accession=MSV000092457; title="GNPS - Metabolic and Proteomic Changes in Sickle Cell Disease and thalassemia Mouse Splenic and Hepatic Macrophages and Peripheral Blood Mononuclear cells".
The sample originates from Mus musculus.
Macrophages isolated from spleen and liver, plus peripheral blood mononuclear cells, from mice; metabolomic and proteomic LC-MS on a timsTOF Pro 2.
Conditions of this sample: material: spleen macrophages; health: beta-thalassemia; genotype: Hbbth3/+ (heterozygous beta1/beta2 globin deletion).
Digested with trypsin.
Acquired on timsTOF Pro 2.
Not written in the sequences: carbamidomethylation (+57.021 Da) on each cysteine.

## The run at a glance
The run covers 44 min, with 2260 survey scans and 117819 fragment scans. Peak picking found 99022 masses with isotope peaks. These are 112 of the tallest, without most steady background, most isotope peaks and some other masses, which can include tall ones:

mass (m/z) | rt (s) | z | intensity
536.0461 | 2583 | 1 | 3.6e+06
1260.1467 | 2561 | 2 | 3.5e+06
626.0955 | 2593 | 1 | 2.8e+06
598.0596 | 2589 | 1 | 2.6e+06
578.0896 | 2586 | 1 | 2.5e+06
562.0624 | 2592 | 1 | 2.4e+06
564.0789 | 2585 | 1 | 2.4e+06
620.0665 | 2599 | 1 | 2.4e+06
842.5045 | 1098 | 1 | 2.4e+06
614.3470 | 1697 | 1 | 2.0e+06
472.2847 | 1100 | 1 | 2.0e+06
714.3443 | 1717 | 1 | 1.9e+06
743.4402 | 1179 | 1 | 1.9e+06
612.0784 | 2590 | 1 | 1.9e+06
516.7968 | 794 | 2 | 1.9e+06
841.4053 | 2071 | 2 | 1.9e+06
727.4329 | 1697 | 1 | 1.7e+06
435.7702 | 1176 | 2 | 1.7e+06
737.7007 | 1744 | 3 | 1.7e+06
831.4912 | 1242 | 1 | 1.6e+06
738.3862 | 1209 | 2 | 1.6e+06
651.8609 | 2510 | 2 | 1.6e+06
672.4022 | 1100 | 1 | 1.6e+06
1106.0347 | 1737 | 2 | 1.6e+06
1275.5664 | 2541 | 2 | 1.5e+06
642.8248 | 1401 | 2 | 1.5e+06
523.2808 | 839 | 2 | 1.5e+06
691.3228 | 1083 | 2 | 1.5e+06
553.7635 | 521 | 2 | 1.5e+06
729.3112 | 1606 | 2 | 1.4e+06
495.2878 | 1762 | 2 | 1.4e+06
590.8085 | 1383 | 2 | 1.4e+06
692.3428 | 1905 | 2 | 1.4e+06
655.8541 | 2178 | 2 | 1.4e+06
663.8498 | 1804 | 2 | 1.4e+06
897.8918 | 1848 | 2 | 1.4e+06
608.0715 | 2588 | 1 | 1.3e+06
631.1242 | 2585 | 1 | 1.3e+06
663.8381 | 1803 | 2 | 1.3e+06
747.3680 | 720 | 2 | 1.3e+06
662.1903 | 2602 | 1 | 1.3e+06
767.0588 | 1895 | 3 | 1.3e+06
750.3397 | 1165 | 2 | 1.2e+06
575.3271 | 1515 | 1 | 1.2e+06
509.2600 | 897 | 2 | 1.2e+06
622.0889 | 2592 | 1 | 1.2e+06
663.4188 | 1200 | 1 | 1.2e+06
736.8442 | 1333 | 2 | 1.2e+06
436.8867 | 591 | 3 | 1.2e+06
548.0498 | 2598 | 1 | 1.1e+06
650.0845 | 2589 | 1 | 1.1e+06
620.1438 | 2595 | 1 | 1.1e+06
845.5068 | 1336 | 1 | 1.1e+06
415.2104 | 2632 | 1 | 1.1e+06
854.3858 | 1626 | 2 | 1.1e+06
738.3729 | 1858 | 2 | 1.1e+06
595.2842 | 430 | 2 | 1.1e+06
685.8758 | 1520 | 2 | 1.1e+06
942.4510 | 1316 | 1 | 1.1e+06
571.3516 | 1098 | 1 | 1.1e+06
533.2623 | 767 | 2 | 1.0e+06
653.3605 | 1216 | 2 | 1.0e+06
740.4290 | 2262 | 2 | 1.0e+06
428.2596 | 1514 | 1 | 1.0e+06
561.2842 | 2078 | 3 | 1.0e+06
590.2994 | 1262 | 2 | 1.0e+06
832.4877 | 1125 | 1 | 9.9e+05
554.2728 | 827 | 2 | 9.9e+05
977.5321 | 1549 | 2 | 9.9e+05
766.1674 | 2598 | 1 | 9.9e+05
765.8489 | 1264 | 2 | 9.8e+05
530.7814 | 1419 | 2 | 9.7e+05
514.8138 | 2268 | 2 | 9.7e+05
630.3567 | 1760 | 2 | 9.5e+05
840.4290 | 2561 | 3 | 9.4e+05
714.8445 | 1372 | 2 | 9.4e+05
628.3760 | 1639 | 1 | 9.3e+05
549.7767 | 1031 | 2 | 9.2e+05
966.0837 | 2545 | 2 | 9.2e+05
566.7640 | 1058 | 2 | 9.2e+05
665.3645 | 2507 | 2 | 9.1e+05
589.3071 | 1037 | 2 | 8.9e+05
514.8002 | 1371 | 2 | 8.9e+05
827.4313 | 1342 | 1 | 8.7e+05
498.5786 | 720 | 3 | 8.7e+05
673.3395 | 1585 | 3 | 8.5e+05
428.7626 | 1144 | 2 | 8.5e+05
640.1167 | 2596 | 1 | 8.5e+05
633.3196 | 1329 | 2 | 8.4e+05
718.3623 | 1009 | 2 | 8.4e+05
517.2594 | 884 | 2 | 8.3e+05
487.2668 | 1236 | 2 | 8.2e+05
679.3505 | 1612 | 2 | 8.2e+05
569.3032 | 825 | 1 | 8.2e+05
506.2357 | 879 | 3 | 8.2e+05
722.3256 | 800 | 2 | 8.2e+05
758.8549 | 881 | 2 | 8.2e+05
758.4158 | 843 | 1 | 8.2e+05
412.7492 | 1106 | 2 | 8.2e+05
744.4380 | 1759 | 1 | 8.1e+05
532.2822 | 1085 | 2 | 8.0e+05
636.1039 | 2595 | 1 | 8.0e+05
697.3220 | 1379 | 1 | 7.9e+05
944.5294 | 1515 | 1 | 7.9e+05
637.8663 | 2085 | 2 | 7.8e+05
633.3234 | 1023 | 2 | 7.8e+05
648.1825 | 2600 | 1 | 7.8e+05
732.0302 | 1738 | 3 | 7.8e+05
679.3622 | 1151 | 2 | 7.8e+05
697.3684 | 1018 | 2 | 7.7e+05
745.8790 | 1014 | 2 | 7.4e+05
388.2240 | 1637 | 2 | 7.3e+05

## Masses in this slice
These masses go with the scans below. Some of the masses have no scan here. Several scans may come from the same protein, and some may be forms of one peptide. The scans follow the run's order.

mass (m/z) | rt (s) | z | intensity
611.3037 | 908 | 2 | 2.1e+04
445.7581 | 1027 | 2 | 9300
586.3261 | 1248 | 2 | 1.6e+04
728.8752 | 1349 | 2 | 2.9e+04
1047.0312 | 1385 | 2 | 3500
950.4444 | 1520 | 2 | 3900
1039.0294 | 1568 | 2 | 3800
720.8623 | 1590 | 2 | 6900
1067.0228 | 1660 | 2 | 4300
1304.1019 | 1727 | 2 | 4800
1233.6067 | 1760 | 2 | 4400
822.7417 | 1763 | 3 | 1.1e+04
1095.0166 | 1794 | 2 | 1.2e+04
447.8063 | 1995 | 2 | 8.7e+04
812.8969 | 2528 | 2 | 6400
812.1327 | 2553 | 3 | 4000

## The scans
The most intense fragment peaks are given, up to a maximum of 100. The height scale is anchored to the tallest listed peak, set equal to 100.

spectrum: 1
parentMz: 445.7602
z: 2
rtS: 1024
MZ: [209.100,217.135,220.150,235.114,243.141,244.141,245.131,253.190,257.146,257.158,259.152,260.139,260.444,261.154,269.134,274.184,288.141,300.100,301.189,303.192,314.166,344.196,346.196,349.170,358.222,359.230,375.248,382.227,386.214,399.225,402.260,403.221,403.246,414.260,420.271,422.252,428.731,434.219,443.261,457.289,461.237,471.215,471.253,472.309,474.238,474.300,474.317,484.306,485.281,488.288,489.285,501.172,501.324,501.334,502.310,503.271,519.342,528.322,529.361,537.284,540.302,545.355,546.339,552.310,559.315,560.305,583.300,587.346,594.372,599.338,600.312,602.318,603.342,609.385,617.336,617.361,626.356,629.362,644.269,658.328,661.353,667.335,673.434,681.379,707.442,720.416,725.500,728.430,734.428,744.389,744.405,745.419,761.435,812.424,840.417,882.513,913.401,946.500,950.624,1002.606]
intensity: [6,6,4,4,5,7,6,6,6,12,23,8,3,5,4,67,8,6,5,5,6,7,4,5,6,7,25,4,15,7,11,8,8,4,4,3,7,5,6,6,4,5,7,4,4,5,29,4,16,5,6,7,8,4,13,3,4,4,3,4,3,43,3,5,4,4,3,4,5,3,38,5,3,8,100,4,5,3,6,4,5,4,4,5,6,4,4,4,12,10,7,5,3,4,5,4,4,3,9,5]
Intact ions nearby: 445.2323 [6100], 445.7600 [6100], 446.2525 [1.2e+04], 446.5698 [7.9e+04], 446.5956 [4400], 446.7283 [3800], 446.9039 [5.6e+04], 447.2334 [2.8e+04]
Interpretation: RFVVDVR (very strong)
Peak identities:
b5	617.34
y2	274.18
b5-NH3	600.31
a4	474.32
a3	375.25
b4-NH3	485.28
b3-NH3	386.21
b4	502.31
y2-NH3	257.16
y6	734.43
b3	403.25
y4-NH3	471.25
y4	488.29
b4-H2O	484.31
y5	587.35
int FVVD	461.24
b5-H2O	599.34

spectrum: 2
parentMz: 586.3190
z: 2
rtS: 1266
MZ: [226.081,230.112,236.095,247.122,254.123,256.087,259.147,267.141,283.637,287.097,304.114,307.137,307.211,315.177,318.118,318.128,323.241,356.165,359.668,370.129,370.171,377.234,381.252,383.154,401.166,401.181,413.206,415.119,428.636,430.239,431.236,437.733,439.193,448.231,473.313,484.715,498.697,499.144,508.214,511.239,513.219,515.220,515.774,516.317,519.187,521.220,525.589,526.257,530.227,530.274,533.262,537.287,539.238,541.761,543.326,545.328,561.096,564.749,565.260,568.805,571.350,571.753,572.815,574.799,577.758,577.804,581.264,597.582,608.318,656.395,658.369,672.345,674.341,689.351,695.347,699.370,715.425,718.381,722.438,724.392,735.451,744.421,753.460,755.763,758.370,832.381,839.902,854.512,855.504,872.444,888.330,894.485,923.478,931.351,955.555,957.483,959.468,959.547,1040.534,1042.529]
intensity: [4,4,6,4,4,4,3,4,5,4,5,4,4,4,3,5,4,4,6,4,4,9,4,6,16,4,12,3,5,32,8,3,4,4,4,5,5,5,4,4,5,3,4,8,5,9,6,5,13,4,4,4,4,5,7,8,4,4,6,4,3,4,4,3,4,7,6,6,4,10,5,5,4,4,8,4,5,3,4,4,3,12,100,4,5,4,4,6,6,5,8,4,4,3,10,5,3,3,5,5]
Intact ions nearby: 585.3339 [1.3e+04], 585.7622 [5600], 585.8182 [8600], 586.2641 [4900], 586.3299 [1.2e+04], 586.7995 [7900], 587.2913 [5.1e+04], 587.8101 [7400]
Interpretation: SETTPLLPGTR (very strong)
Peak identities:
y7	753.46
y4	430.24
b4-H2O	401.17
y9	955.56
y7^2+	377.23
precursor-NH3^2+	577.80
y5	543.33
y8	854.51
b3	318.13
b7-H2O	724.39
y3-H2O	315.18
int LLPG	381.25
y7-H2O	735.45

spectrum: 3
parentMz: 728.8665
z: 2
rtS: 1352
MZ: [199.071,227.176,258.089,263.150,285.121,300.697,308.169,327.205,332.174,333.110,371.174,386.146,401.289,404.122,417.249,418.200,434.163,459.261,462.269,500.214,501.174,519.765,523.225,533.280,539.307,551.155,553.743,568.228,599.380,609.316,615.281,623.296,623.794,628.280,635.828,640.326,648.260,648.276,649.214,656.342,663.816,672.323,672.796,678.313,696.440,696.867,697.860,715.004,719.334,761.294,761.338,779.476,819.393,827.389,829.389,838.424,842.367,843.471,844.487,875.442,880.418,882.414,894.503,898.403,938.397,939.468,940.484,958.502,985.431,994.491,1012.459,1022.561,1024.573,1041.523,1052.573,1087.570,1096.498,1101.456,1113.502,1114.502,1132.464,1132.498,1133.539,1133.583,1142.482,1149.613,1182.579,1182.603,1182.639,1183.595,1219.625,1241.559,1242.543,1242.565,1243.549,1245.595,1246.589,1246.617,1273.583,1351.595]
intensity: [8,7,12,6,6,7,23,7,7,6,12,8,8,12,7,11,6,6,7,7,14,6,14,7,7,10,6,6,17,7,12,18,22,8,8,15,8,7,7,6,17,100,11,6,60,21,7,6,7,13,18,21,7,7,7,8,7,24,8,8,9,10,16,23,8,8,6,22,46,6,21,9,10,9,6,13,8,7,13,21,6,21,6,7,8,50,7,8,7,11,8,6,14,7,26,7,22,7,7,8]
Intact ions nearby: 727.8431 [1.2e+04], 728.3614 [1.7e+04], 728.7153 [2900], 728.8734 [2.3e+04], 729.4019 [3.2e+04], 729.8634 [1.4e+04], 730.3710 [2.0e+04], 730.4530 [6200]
Interpretation: IPCQDM[Oxidation]PPTLIR (very strong)
Peak identities:
y11^2+	672.32
y6	696.44
y7	843.47
y10^2+	623.79
y8	958.50
y10	1246.59
precursor-CH4SO^2+	696.87
y7-CH4SO	779.48
y11-NH3^2+	663.82
y5	599.38
y8-CH4SO	894.50
y11-CH4SO^2+	640.33
int PCQD	501.17
b6	761.29
y10-NH3^2+	615.28
int CQD	404.12
b3	371.17
int CQDM[Oxidation]	551.16
y9-CH4SO	1022.56
int PCQ	386.15
y3	401.29
y8-H2O	940.48

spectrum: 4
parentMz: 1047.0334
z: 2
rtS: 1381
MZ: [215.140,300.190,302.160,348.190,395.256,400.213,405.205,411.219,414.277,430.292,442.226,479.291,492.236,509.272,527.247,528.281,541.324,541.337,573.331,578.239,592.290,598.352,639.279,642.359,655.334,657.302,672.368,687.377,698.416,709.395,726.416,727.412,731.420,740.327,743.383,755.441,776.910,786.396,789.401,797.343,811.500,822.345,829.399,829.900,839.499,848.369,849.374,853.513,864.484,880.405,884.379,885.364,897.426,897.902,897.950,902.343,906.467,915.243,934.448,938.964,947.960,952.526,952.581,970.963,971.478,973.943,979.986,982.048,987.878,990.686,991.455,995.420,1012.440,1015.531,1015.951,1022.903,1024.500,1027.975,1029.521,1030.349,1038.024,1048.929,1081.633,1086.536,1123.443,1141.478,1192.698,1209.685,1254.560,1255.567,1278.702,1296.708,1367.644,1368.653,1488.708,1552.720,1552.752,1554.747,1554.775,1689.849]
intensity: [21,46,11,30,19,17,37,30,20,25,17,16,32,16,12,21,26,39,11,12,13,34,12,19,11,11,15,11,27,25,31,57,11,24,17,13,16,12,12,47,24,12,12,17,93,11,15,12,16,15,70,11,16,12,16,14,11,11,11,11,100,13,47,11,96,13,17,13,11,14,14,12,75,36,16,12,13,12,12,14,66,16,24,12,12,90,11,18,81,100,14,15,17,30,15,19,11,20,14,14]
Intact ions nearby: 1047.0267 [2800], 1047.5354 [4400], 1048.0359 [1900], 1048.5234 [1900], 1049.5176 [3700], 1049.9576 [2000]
Interpretation: VVTLQGQIIEQSGTM[Oxidation]SGGGSK (very strong)
Peak identities:
y19^2+	947.96
y13 iso1	1255.57
b8	839.50
y12	1141.48
y13	1254.56
y11	1012.44
y10	884.38
precursor-H2O^2+	1038.02
b9	952.58
y9	797.34
b3	300.19
b5	541.34
y5	405.21
b6	598.35
y6	492.24
b7	726.42
y4	348.19
a7	698.42
b7-NH3	709.40
b10	1081.63
a8	811.50
y8	740.33
int TL	215.14
y16	1552.72
b11	1209.69
y14	1367.64
y18^2+	897.43
b12	1296.71
b12-H2O	1278.70
y7	639.28
y11-NH3	995.42
y19-H2O^2+	938.96

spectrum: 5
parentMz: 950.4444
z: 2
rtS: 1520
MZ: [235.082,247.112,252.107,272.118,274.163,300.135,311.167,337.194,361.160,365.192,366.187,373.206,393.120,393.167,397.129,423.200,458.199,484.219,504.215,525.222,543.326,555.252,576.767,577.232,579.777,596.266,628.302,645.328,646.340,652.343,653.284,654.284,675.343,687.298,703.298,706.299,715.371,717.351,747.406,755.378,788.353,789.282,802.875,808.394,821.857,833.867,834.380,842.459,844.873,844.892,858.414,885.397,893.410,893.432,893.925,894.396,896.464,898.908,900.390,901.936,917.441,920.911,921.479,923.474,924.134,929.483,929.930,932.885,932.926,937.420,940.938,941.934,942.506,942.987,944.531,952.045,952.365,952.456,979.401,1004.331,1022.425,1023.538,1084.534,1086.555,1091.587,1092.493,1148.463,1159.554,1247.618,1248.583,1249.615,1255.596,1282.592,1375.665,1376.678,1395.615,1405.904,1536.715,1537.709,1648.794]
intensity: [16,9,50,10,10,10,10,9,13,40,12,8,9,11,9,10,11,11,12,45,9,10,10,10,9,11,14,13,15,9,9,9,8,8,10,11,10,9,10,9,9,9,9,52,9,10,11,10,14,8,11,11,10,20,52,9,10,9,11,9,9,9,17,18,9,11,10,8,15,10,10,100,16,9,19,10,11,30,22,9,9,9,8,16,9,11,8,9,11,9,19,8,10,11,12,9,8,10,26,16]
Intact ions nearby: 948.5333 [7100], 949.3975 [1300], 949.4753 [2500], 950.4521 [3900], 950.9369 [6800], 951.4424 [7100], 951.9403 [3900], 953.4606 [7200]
Interpretation: NHICQYYIYDLQNR (very strong)
Peak identities:
precursor-NH3^2+	941.93
y6	808.39
b2	252.11
b4	525.22
b3	365.19
b7	979.40
y13^2+	893.43
y7	921.48
y12	1648.79
b2-NH3	235.08
y5-NH3	628.30
y5	645.33
y10 iso1	1376.68
y10	1375.67
y9	1247.62
b8	1092.49
b5	653.28
a3	337.19
y8	1084.53

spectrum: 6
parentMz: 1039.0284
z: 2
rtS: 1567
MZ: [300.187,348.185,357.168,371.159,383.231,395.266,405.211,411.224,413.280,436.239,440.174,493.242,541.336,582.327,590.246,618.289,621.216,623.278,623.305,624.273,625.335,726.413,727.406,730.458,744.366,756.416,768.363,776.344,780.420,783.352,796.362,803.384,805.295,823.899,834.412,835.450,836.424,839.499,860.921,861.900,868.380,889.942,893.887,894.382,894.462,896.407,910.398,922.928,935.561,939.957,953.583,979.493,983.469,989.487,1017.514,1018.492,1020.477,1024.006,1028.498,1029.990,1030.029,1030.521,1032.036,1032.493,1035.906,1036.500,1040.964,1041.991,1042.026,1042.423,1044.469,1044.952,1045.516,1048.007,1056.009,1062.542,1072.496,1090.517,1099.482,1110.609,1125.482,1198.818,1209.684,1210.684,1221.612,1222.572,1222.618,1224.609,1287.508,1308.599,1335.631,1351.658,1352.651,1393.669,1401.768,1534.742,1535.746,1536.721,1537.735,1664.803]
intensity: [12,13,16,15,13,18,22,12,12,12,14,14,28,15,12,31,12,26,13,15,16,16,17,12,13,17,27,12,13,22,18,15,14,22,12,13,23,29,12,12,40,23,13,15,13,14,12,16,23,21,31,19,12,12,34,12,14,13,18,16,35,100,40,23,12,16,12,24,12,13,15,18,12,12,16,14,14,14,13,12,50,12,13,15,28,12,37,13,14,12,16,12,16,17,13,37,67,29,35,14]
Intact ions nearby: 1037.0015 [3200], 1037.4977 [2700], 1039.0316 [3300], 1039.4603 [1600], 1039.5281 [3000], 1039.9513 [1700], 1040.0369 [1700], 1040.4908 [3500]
Relative to scan 4, the neutral mass is about 16.01 Da lighter. Recurring here: that scan's b3, b5, b7, b8, b11, y4 and y5. Moved by the same mass: that scan's y7 to 623.28, y10 to 868.38, y12 to 1125.48, y14 to 1351.66, y16 to 1536.72.
Interpretation: VVTLQGQIIEQSGTMSGGGSK (very strong)
Peak identities:
precursor-NH3^2+	1030.52
y12	1125.48
y10	868.38
y16 iso1	1537.74
precursor-H2O^2+	1030.03
y16	1536.72
b8	839.50
b5	541.34
y7	623.28
b9-NH3	935.56
y5	405.21
y17-H2O^2+	823.90
y19^2+	939.96
b4-H2O	395.27
b7	726.41
y14 iso1	1352.65
b11 iso1	1210.68
y17	1664.80
b11	1209.68
y4	348.19
y20^2+	989.49
y14	1351.66
b3	300.19
b4	413.28

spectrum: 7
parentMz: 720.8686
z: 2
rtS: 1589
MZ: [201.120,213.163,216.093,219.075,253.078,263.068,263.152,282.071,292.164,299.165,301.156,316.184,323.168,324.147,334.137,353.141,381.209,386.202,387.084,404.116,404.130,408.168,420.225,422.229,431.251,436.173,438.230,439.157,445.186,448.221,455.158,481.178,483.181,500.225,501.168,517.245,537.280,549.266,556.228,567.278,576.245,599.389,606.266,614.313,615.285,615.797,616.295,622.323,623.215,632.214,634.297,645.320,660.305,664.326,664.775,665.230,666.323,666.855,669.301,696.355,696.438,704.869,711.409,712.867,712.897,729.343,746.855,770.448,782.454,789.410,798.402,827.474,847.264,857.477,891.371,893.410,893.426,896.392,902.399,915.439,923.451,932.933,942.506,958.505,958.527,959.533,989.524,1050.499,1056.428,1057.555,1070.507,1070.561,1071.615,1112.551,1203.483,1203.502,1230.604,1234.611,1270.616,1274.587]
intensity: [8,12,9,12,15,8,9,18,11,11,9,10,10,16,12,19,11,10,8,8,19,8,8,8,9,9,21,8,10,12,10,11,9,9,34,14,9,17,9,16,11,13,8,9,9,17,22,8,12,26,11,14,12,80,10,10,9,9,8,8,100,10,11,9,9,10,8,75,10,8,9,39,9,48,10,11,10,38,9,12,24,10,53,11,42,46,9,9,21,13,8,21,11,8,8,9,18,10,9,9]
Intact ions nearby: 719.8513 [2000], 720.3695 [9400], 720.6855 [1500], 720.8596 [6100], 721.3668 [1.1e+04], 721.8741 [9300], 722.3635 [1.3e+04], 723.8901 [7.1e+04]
Compared with scan 3, the neutral mass is about 16.00 Da lighter. Shared peaks include scan 3's y5 and y6. Shifted by that mass, divided by the ion's charge: scan 3's y7 to 827.47, y8 to 942.51, y10 to 1230.60, y10^2+ to 615.80, y11^2+ to 664.33.
Interpretation: IPCQDMPPTLIR (very strong)
Peak identities:
y6	696.44
y11^2+	664.33
y8	942.51
y7	827.47
int PCQDM	632.21
y10^2+ iso1	616.30
y9	1070.56
y10	1230.60
y10^2+	615.80
y5	599.39

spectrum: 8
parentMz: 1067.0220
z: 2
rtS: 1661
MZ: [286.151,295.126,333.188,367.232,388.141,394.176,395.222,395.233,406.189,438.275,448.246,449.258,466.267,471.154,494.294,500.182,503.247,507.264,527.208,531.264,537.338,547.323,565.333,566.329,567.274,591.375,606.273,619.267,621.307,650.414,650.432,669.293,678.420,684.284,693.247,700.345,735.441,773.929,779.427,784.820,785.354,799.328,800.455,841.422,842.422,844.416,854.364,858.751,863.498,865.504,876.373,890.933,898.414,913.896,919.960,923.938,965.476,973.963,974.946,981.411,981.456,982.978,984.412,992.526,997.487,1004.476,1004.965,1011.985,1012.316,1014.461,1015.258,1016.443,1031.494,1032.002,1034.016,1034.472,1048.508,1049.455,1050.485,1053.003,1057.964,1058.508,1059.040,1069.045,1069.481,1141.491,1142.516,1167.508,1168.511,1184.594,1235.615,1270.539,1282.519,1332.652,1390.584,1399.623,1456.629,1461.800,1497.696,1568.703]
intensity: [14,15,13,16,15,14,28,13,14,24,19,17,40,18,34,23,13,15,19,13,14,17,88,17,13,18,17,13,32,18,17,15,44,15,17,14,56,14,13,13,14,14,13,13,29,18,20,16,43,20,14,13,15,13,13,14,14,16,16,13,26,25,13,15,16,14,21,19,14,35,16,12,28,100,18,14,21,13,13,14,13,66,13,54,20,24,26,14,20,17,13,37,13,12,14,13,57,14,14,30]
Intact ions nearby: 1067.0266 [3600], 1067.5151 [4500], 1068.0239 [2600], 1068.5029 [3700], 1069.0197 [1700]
Interpretation: APPSIVLGQEQDNYGGGFQR (very strong)
Peak identities:
b6	565.33
precursor-NH3^2+	1058.51
b8	735.44
b7	678.42
b9	863.50
b5	466.27
y11	1270.54
int PPSIV	494.29
y6	621.31
y14	1568.70
y19^2+	1031.49
y18^2+	982.98
y10	1141.49
b6-H2O	547.32
y18-H2O^2+	973.96
y8	898.41
y4	507.26
b10	992.53
y2-NH3	286.15
a6	537.34
y16^2+	890.93
b12	1235.62
b13-NH3	1332.65

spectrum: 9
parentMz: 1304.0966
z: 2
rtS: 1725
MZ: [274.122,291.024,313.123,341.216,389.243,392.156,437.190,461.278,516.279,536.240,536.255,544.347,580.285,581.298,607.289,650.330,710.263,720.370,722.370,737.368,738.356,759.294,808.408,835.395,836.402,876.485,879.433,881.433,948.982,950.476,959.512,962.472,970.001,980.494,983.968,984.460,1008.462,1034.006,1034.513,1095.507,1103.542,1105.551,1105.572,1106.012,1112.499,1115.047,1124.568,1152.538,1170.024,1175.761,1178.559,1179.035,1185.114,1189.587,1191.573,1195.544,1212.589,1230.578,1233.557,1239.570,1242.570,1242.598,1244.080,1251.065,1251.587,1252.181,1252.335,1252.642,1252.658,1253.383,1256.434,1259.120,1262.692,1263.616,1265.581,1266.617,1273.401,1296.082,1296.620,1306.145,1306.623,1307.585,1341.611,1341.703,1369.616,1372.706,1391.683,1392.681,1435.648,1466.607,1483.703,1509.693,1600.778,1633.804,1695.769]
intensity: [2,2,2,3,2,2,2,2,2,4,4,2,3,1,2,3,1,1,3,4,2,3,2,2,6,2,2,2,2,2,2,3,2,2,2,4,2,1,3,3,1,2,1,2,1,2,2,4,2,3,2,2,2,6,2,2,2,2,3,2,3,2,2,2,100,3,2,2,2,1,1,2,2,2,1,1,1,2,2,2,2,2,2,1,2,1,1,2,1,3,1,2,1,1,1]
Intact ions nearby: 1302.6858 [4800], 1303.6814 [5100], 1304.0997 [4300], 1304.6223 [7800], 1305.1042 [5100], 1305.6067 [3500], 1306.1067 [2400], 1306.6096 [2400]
Interpretation: LCYVALDFEQEM[Oxidation]VTAAASSSLER picked at isotope +1 (very weak) / LCYVALDFEQ[Deamidated]EM[Oxidation]VTAAASSSLER (very weak)
Either deamidation, or the instrument picked a heavier isotope.
Peak identities, assuming the first:
b7 iso1	836.40
b4	536.26
b5	607.29
b2	274.12
b3	437.19
b7	835.40
b10	1239.57
b6	720.37

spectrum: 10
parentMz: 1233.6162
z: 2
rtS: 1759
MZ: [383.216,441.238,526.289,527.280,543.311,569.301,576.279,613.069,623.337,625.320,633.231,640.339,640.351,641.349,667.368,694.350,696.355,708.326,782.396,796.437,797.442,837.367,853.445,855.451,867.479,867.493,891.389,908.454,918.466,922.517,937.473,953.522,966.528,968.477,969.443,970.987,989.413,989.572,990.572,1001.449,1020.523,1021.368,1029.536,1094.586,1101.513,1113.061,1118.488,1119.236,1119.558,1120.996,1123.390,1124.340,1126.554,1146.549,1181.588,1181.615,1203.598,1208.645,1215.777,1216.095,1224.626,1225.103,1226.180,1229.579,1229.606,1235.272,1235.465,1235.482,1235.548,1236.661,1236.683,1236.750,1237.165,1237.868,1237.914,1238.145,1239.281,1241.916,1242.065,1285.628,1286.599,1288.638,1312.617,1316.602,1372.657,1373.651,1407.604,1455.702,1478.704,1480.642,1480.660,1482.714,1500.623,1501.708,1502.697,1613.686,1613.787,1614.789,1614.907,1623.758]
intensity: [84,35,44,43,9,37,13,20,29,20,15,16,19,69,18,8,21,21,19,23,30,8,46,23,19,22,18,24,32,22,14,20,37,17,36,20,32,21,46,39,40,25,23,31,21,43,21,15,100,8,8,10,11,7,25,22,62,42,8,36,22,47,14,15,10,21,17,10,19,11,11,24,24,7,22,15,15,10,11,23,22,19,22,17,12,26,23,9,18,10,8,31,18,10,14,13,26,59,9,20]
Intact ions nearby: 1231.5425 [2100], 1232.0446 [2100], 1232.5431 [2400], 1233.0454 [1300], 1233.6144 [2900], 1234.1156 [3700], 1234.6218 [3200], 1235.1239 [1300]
Interpretation: DLPTVQQALQSGSSEEGVSAVAHR (very strong)
Peak identities:
y22^2+	1119.56
y3	383.22
precursor-NH3^2+	1225.10
b8	853.45
b5	526.29
y20^2+	1020.52
b9	966.53
b10	1094.59
y15-H2O	1482.71
y6-NH3	623.34
y16	1613.79
y9-NH3	908.45
y8	796.44
y13	1285.63
precursor-H2O^2+	1224.63
b11	1181.62
y19^2+	970.99
y6	640.35
b7	782.40
y14	1372.66
b23^2+	1146.55

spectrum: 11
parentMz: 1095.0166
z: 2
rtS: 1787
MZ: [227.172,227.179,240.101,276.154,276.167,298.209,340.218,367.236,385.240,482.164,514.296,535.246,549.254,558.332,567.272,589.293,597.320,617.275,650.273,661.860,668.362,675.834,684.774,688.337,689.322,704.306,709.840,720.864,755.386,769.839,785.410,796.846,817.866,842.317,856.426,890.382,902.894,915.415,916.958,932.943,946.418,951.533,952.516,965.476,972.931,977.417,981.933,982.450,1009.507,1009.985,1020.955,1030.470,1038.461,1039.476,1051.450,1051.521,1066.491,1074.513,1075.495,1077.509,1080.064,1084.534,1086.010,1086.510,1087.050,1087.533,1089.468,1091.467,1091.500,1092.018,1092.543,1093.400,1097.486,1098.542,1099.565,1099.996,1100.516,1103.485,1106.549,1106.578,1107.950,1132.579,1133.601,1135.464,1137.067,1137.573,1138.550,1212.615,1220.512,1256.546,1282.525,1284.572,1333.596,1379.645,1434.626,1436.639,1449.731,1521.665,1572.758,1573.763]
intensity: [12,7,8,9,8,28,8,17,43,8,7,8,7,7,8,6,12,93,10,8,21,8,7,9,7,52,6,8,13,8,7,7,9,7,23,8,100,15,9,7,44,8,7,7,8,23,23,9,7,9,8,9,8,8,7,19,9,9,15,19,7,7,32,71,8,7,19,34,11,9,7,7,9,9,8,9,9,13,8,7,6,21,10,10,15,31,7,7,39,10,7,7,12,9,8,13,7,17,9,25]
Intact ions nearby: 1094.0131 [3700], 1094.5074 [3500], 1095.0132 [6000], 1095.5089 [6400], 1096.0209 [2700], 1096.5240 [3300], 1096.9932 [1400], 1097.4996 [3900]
Interpretation: LLASPDASTLENSWSPDEEK (very strong)
Peak identities:
y16^2+	902.89
y5	617.28
precursor-NH3^2+	1086.51
y6	704.31
y17^2+	946.42
b4	385.24
y10	1220.51
y9	1091.47
precursor-H2O^2+	1086.01
b3	298.21
y18^2+	981.93
b9	856.43
y8	977.42
b7	668.36
y13	1521.67
b4-H2O	367.24
b8	755.39
b6	597.32
y11	1333.60
b15	1572.76
y2	276.15
y18-H2O^2+	972.93
y12	1434.63
y7	890.38
y19^2+	1038.46
b10-H2O	951.53
b12	1212.62
b2	227.18
y14^2+	796.85

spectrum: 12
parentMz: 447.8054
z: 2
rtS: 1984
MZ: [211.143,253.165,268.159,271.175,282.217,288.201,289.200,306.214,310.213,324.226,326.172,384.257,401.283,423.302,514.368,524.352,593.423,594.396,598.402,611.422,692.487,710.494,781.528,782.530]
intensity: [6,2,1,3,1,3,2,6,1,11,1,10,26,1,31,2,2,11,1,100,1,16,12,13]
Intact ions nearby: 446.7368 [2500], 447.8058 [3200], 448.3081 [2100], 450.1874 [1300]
Interpretation: IPVALLIR (very strong)
Peak identities:
y4	514.37
y3	401.28
y7	781.53
y3-NH3	384.26
b2	211.14
y2	288.20
y2-NH3	271.18
a3	282.22
b3	310.21

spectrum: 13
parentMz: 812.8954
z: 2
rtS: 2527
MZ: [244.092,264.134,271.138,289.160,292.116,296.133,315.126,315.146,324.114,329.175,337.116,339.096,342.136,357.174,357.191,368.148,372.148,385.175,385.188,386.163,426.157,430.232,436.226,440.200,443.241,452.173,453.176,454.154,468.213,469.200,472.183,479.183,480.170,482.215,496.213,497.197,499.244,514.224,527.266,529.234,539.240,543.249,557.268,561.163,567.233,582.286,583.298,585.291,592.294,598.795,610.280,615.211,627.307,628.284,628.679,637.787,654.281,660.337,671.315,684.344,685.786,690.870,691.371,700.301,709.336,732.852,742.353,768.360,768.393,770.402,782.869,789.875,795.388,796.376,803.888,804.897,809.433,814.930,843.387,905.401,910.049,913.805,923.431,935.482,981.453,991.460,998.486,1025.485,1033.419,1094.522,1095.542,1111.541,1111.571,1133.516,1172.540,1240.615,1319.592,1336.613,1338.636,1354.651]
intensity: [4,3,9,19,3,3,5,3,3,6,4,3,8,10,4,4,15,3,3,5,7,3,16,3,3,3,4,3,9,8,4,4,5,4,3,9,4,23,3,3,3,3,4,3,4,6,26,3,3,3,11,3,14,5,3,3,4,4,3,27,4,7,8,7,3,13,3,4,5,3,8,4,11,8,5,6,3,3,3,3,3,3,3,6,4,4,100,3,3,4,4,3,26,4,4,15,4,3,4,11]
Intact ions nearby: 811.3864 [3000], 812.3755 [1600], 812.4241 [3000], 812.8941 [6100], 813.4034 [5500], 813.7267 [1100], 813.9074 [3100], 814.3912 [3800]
Interpretation: AAQNEIWQTFFGGR (very strong)
Peak identities:
y8	998.49
y6	684.34
y9	1111.57
y5	583.30
b5	514.22
y3	289.16
y4	436.23
int QNE	372.15
y10	1240.62
b6	627.31
y12-H2O^2+	732.85
b7-H2O	795.39
b6-NH3	610.28
y11	1354.65
int NEI	357.17
b3	271.14
b5-NH3	497.20
b7-NH3	796.38
precursor-H2O^2+	803.89
b11-NH3	1319.59
int NE	244.09
y8-NH3	981.45
int EIWQ	557.27
b10-NH3	1172.54
y9-NH3	1094.52
y13-H2O^2+	768.36
b11	1336.61
b8-H2O	923.43
b5-H2O	496.21
int WQ	315.15
b4	385.19
b9-NH3	1025.49

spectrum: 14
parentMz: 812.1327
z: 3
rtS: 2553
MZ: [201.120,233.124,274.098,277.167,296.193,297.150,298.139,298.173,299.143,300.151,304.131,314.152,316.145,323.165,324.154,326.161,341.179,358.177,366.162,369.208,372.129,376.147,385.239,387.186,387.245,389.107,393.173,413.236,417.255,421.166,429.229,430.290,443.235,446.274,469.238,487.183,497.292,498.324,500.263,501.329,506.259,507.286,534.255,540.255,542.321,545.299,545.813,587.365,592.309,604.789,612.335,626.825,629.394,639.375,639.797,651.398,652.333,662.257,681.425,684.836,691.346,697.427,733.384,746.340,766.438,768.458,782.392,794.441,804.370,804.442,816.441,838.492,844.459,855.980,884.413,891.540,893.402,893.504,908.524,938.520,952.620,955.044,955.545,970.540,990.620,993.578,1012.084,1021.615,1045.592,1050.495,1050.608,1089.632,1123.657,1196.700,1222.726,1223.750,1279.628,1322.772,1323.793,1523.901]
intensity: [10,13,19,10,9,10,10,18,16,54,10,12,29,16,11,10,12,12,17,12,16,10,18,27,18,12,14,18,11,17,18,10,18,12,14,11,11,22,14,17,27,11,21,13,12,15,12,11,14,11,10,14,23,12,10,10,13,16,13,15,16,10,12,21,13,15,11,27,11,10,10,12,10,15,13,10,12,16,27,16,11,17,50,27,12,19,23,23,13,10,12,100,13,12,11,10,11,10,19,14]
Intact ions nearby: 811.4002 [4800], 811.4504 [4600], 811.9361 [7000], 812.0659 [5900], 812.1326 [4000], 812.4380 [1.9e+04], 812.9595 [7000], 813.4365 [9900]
Interpretation: LGEIISLDASITVTLAAHQAIGLK (strong)
Peak identities:
b3	300.15
y9	908.52
y10	1021.62
y6	629.39
a4	385.24
b4	413.24
y5	501.33
y19^2+	955.04
y13	1322.77

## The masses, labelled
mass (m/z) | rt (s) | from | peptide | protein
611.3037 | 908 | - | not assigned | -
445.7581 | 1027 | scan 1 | RFVVDVR | Tcirg1
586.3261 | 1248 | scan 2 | SETTPLLPGTR | Tcirg1
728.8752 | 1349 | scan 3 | IPCQDM[Oxidation]PPTLIR | Tcirg1
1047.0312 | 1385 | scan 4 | VVTLQGQIIEQSGTM[Oxidation]SGGGSK | Smc4
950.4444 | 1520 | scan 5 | NHICQYYIYDLQNR | Smc4
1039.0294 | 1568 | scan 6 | VVTLQGQIIEQSGTMSGGGSK | Smc4
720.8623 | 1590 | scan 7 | IPCQDMPPTLIR | Tcirg1
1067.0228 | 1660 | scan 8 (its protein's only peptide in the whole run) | APPSIVLGQEQDNYGGGFQR | Apcs (rests on one peptide)
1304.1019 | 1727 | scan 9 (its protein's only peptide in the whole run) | LCYVALDFEQEM[Oxidation]VTAAASSSLER picked at isotope +1 (only a guess) | Actbl2, if the peptide is right (rests on one peptide)
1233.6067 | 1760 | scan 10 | DLPTVQQALQSGSSEEGVSAVAHR | Tcirg1
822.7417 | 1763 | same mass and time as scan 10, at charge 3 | DLPTVQQALQSGSSEEGVSAVAHR | Tcirg1
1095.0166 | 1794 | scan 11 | LLASPDASTLENSWSPDEEK | Tcirg1
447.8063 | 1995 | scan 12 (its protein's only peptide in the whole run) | IPVALLIR | Cx3cl1 (rests on one peptide)
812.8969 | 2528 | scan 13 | AAQNEIWQTFFGGR | Tcirg1
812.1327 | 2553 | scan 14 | LGEIISLDASITVTLAAHQAIGLK | Acad9

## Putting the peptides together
- Scans 1, 2, 3, 7, 10, 11 and 13: 6 peptides of V-type proton ATPase subunit a (Tcirg1, Q9JHF5). These scans cover residues 50-56, 150-160, 329-364, 432-445 and 681-700 of its 834 residues.
- Scans 4, 5 and 6: 2 peptides of Structural maintenance of chromosomes protein 4 (Smc4, Q8CG47). These scans cover residues 318-331 and 735-755 of its 1286 residues.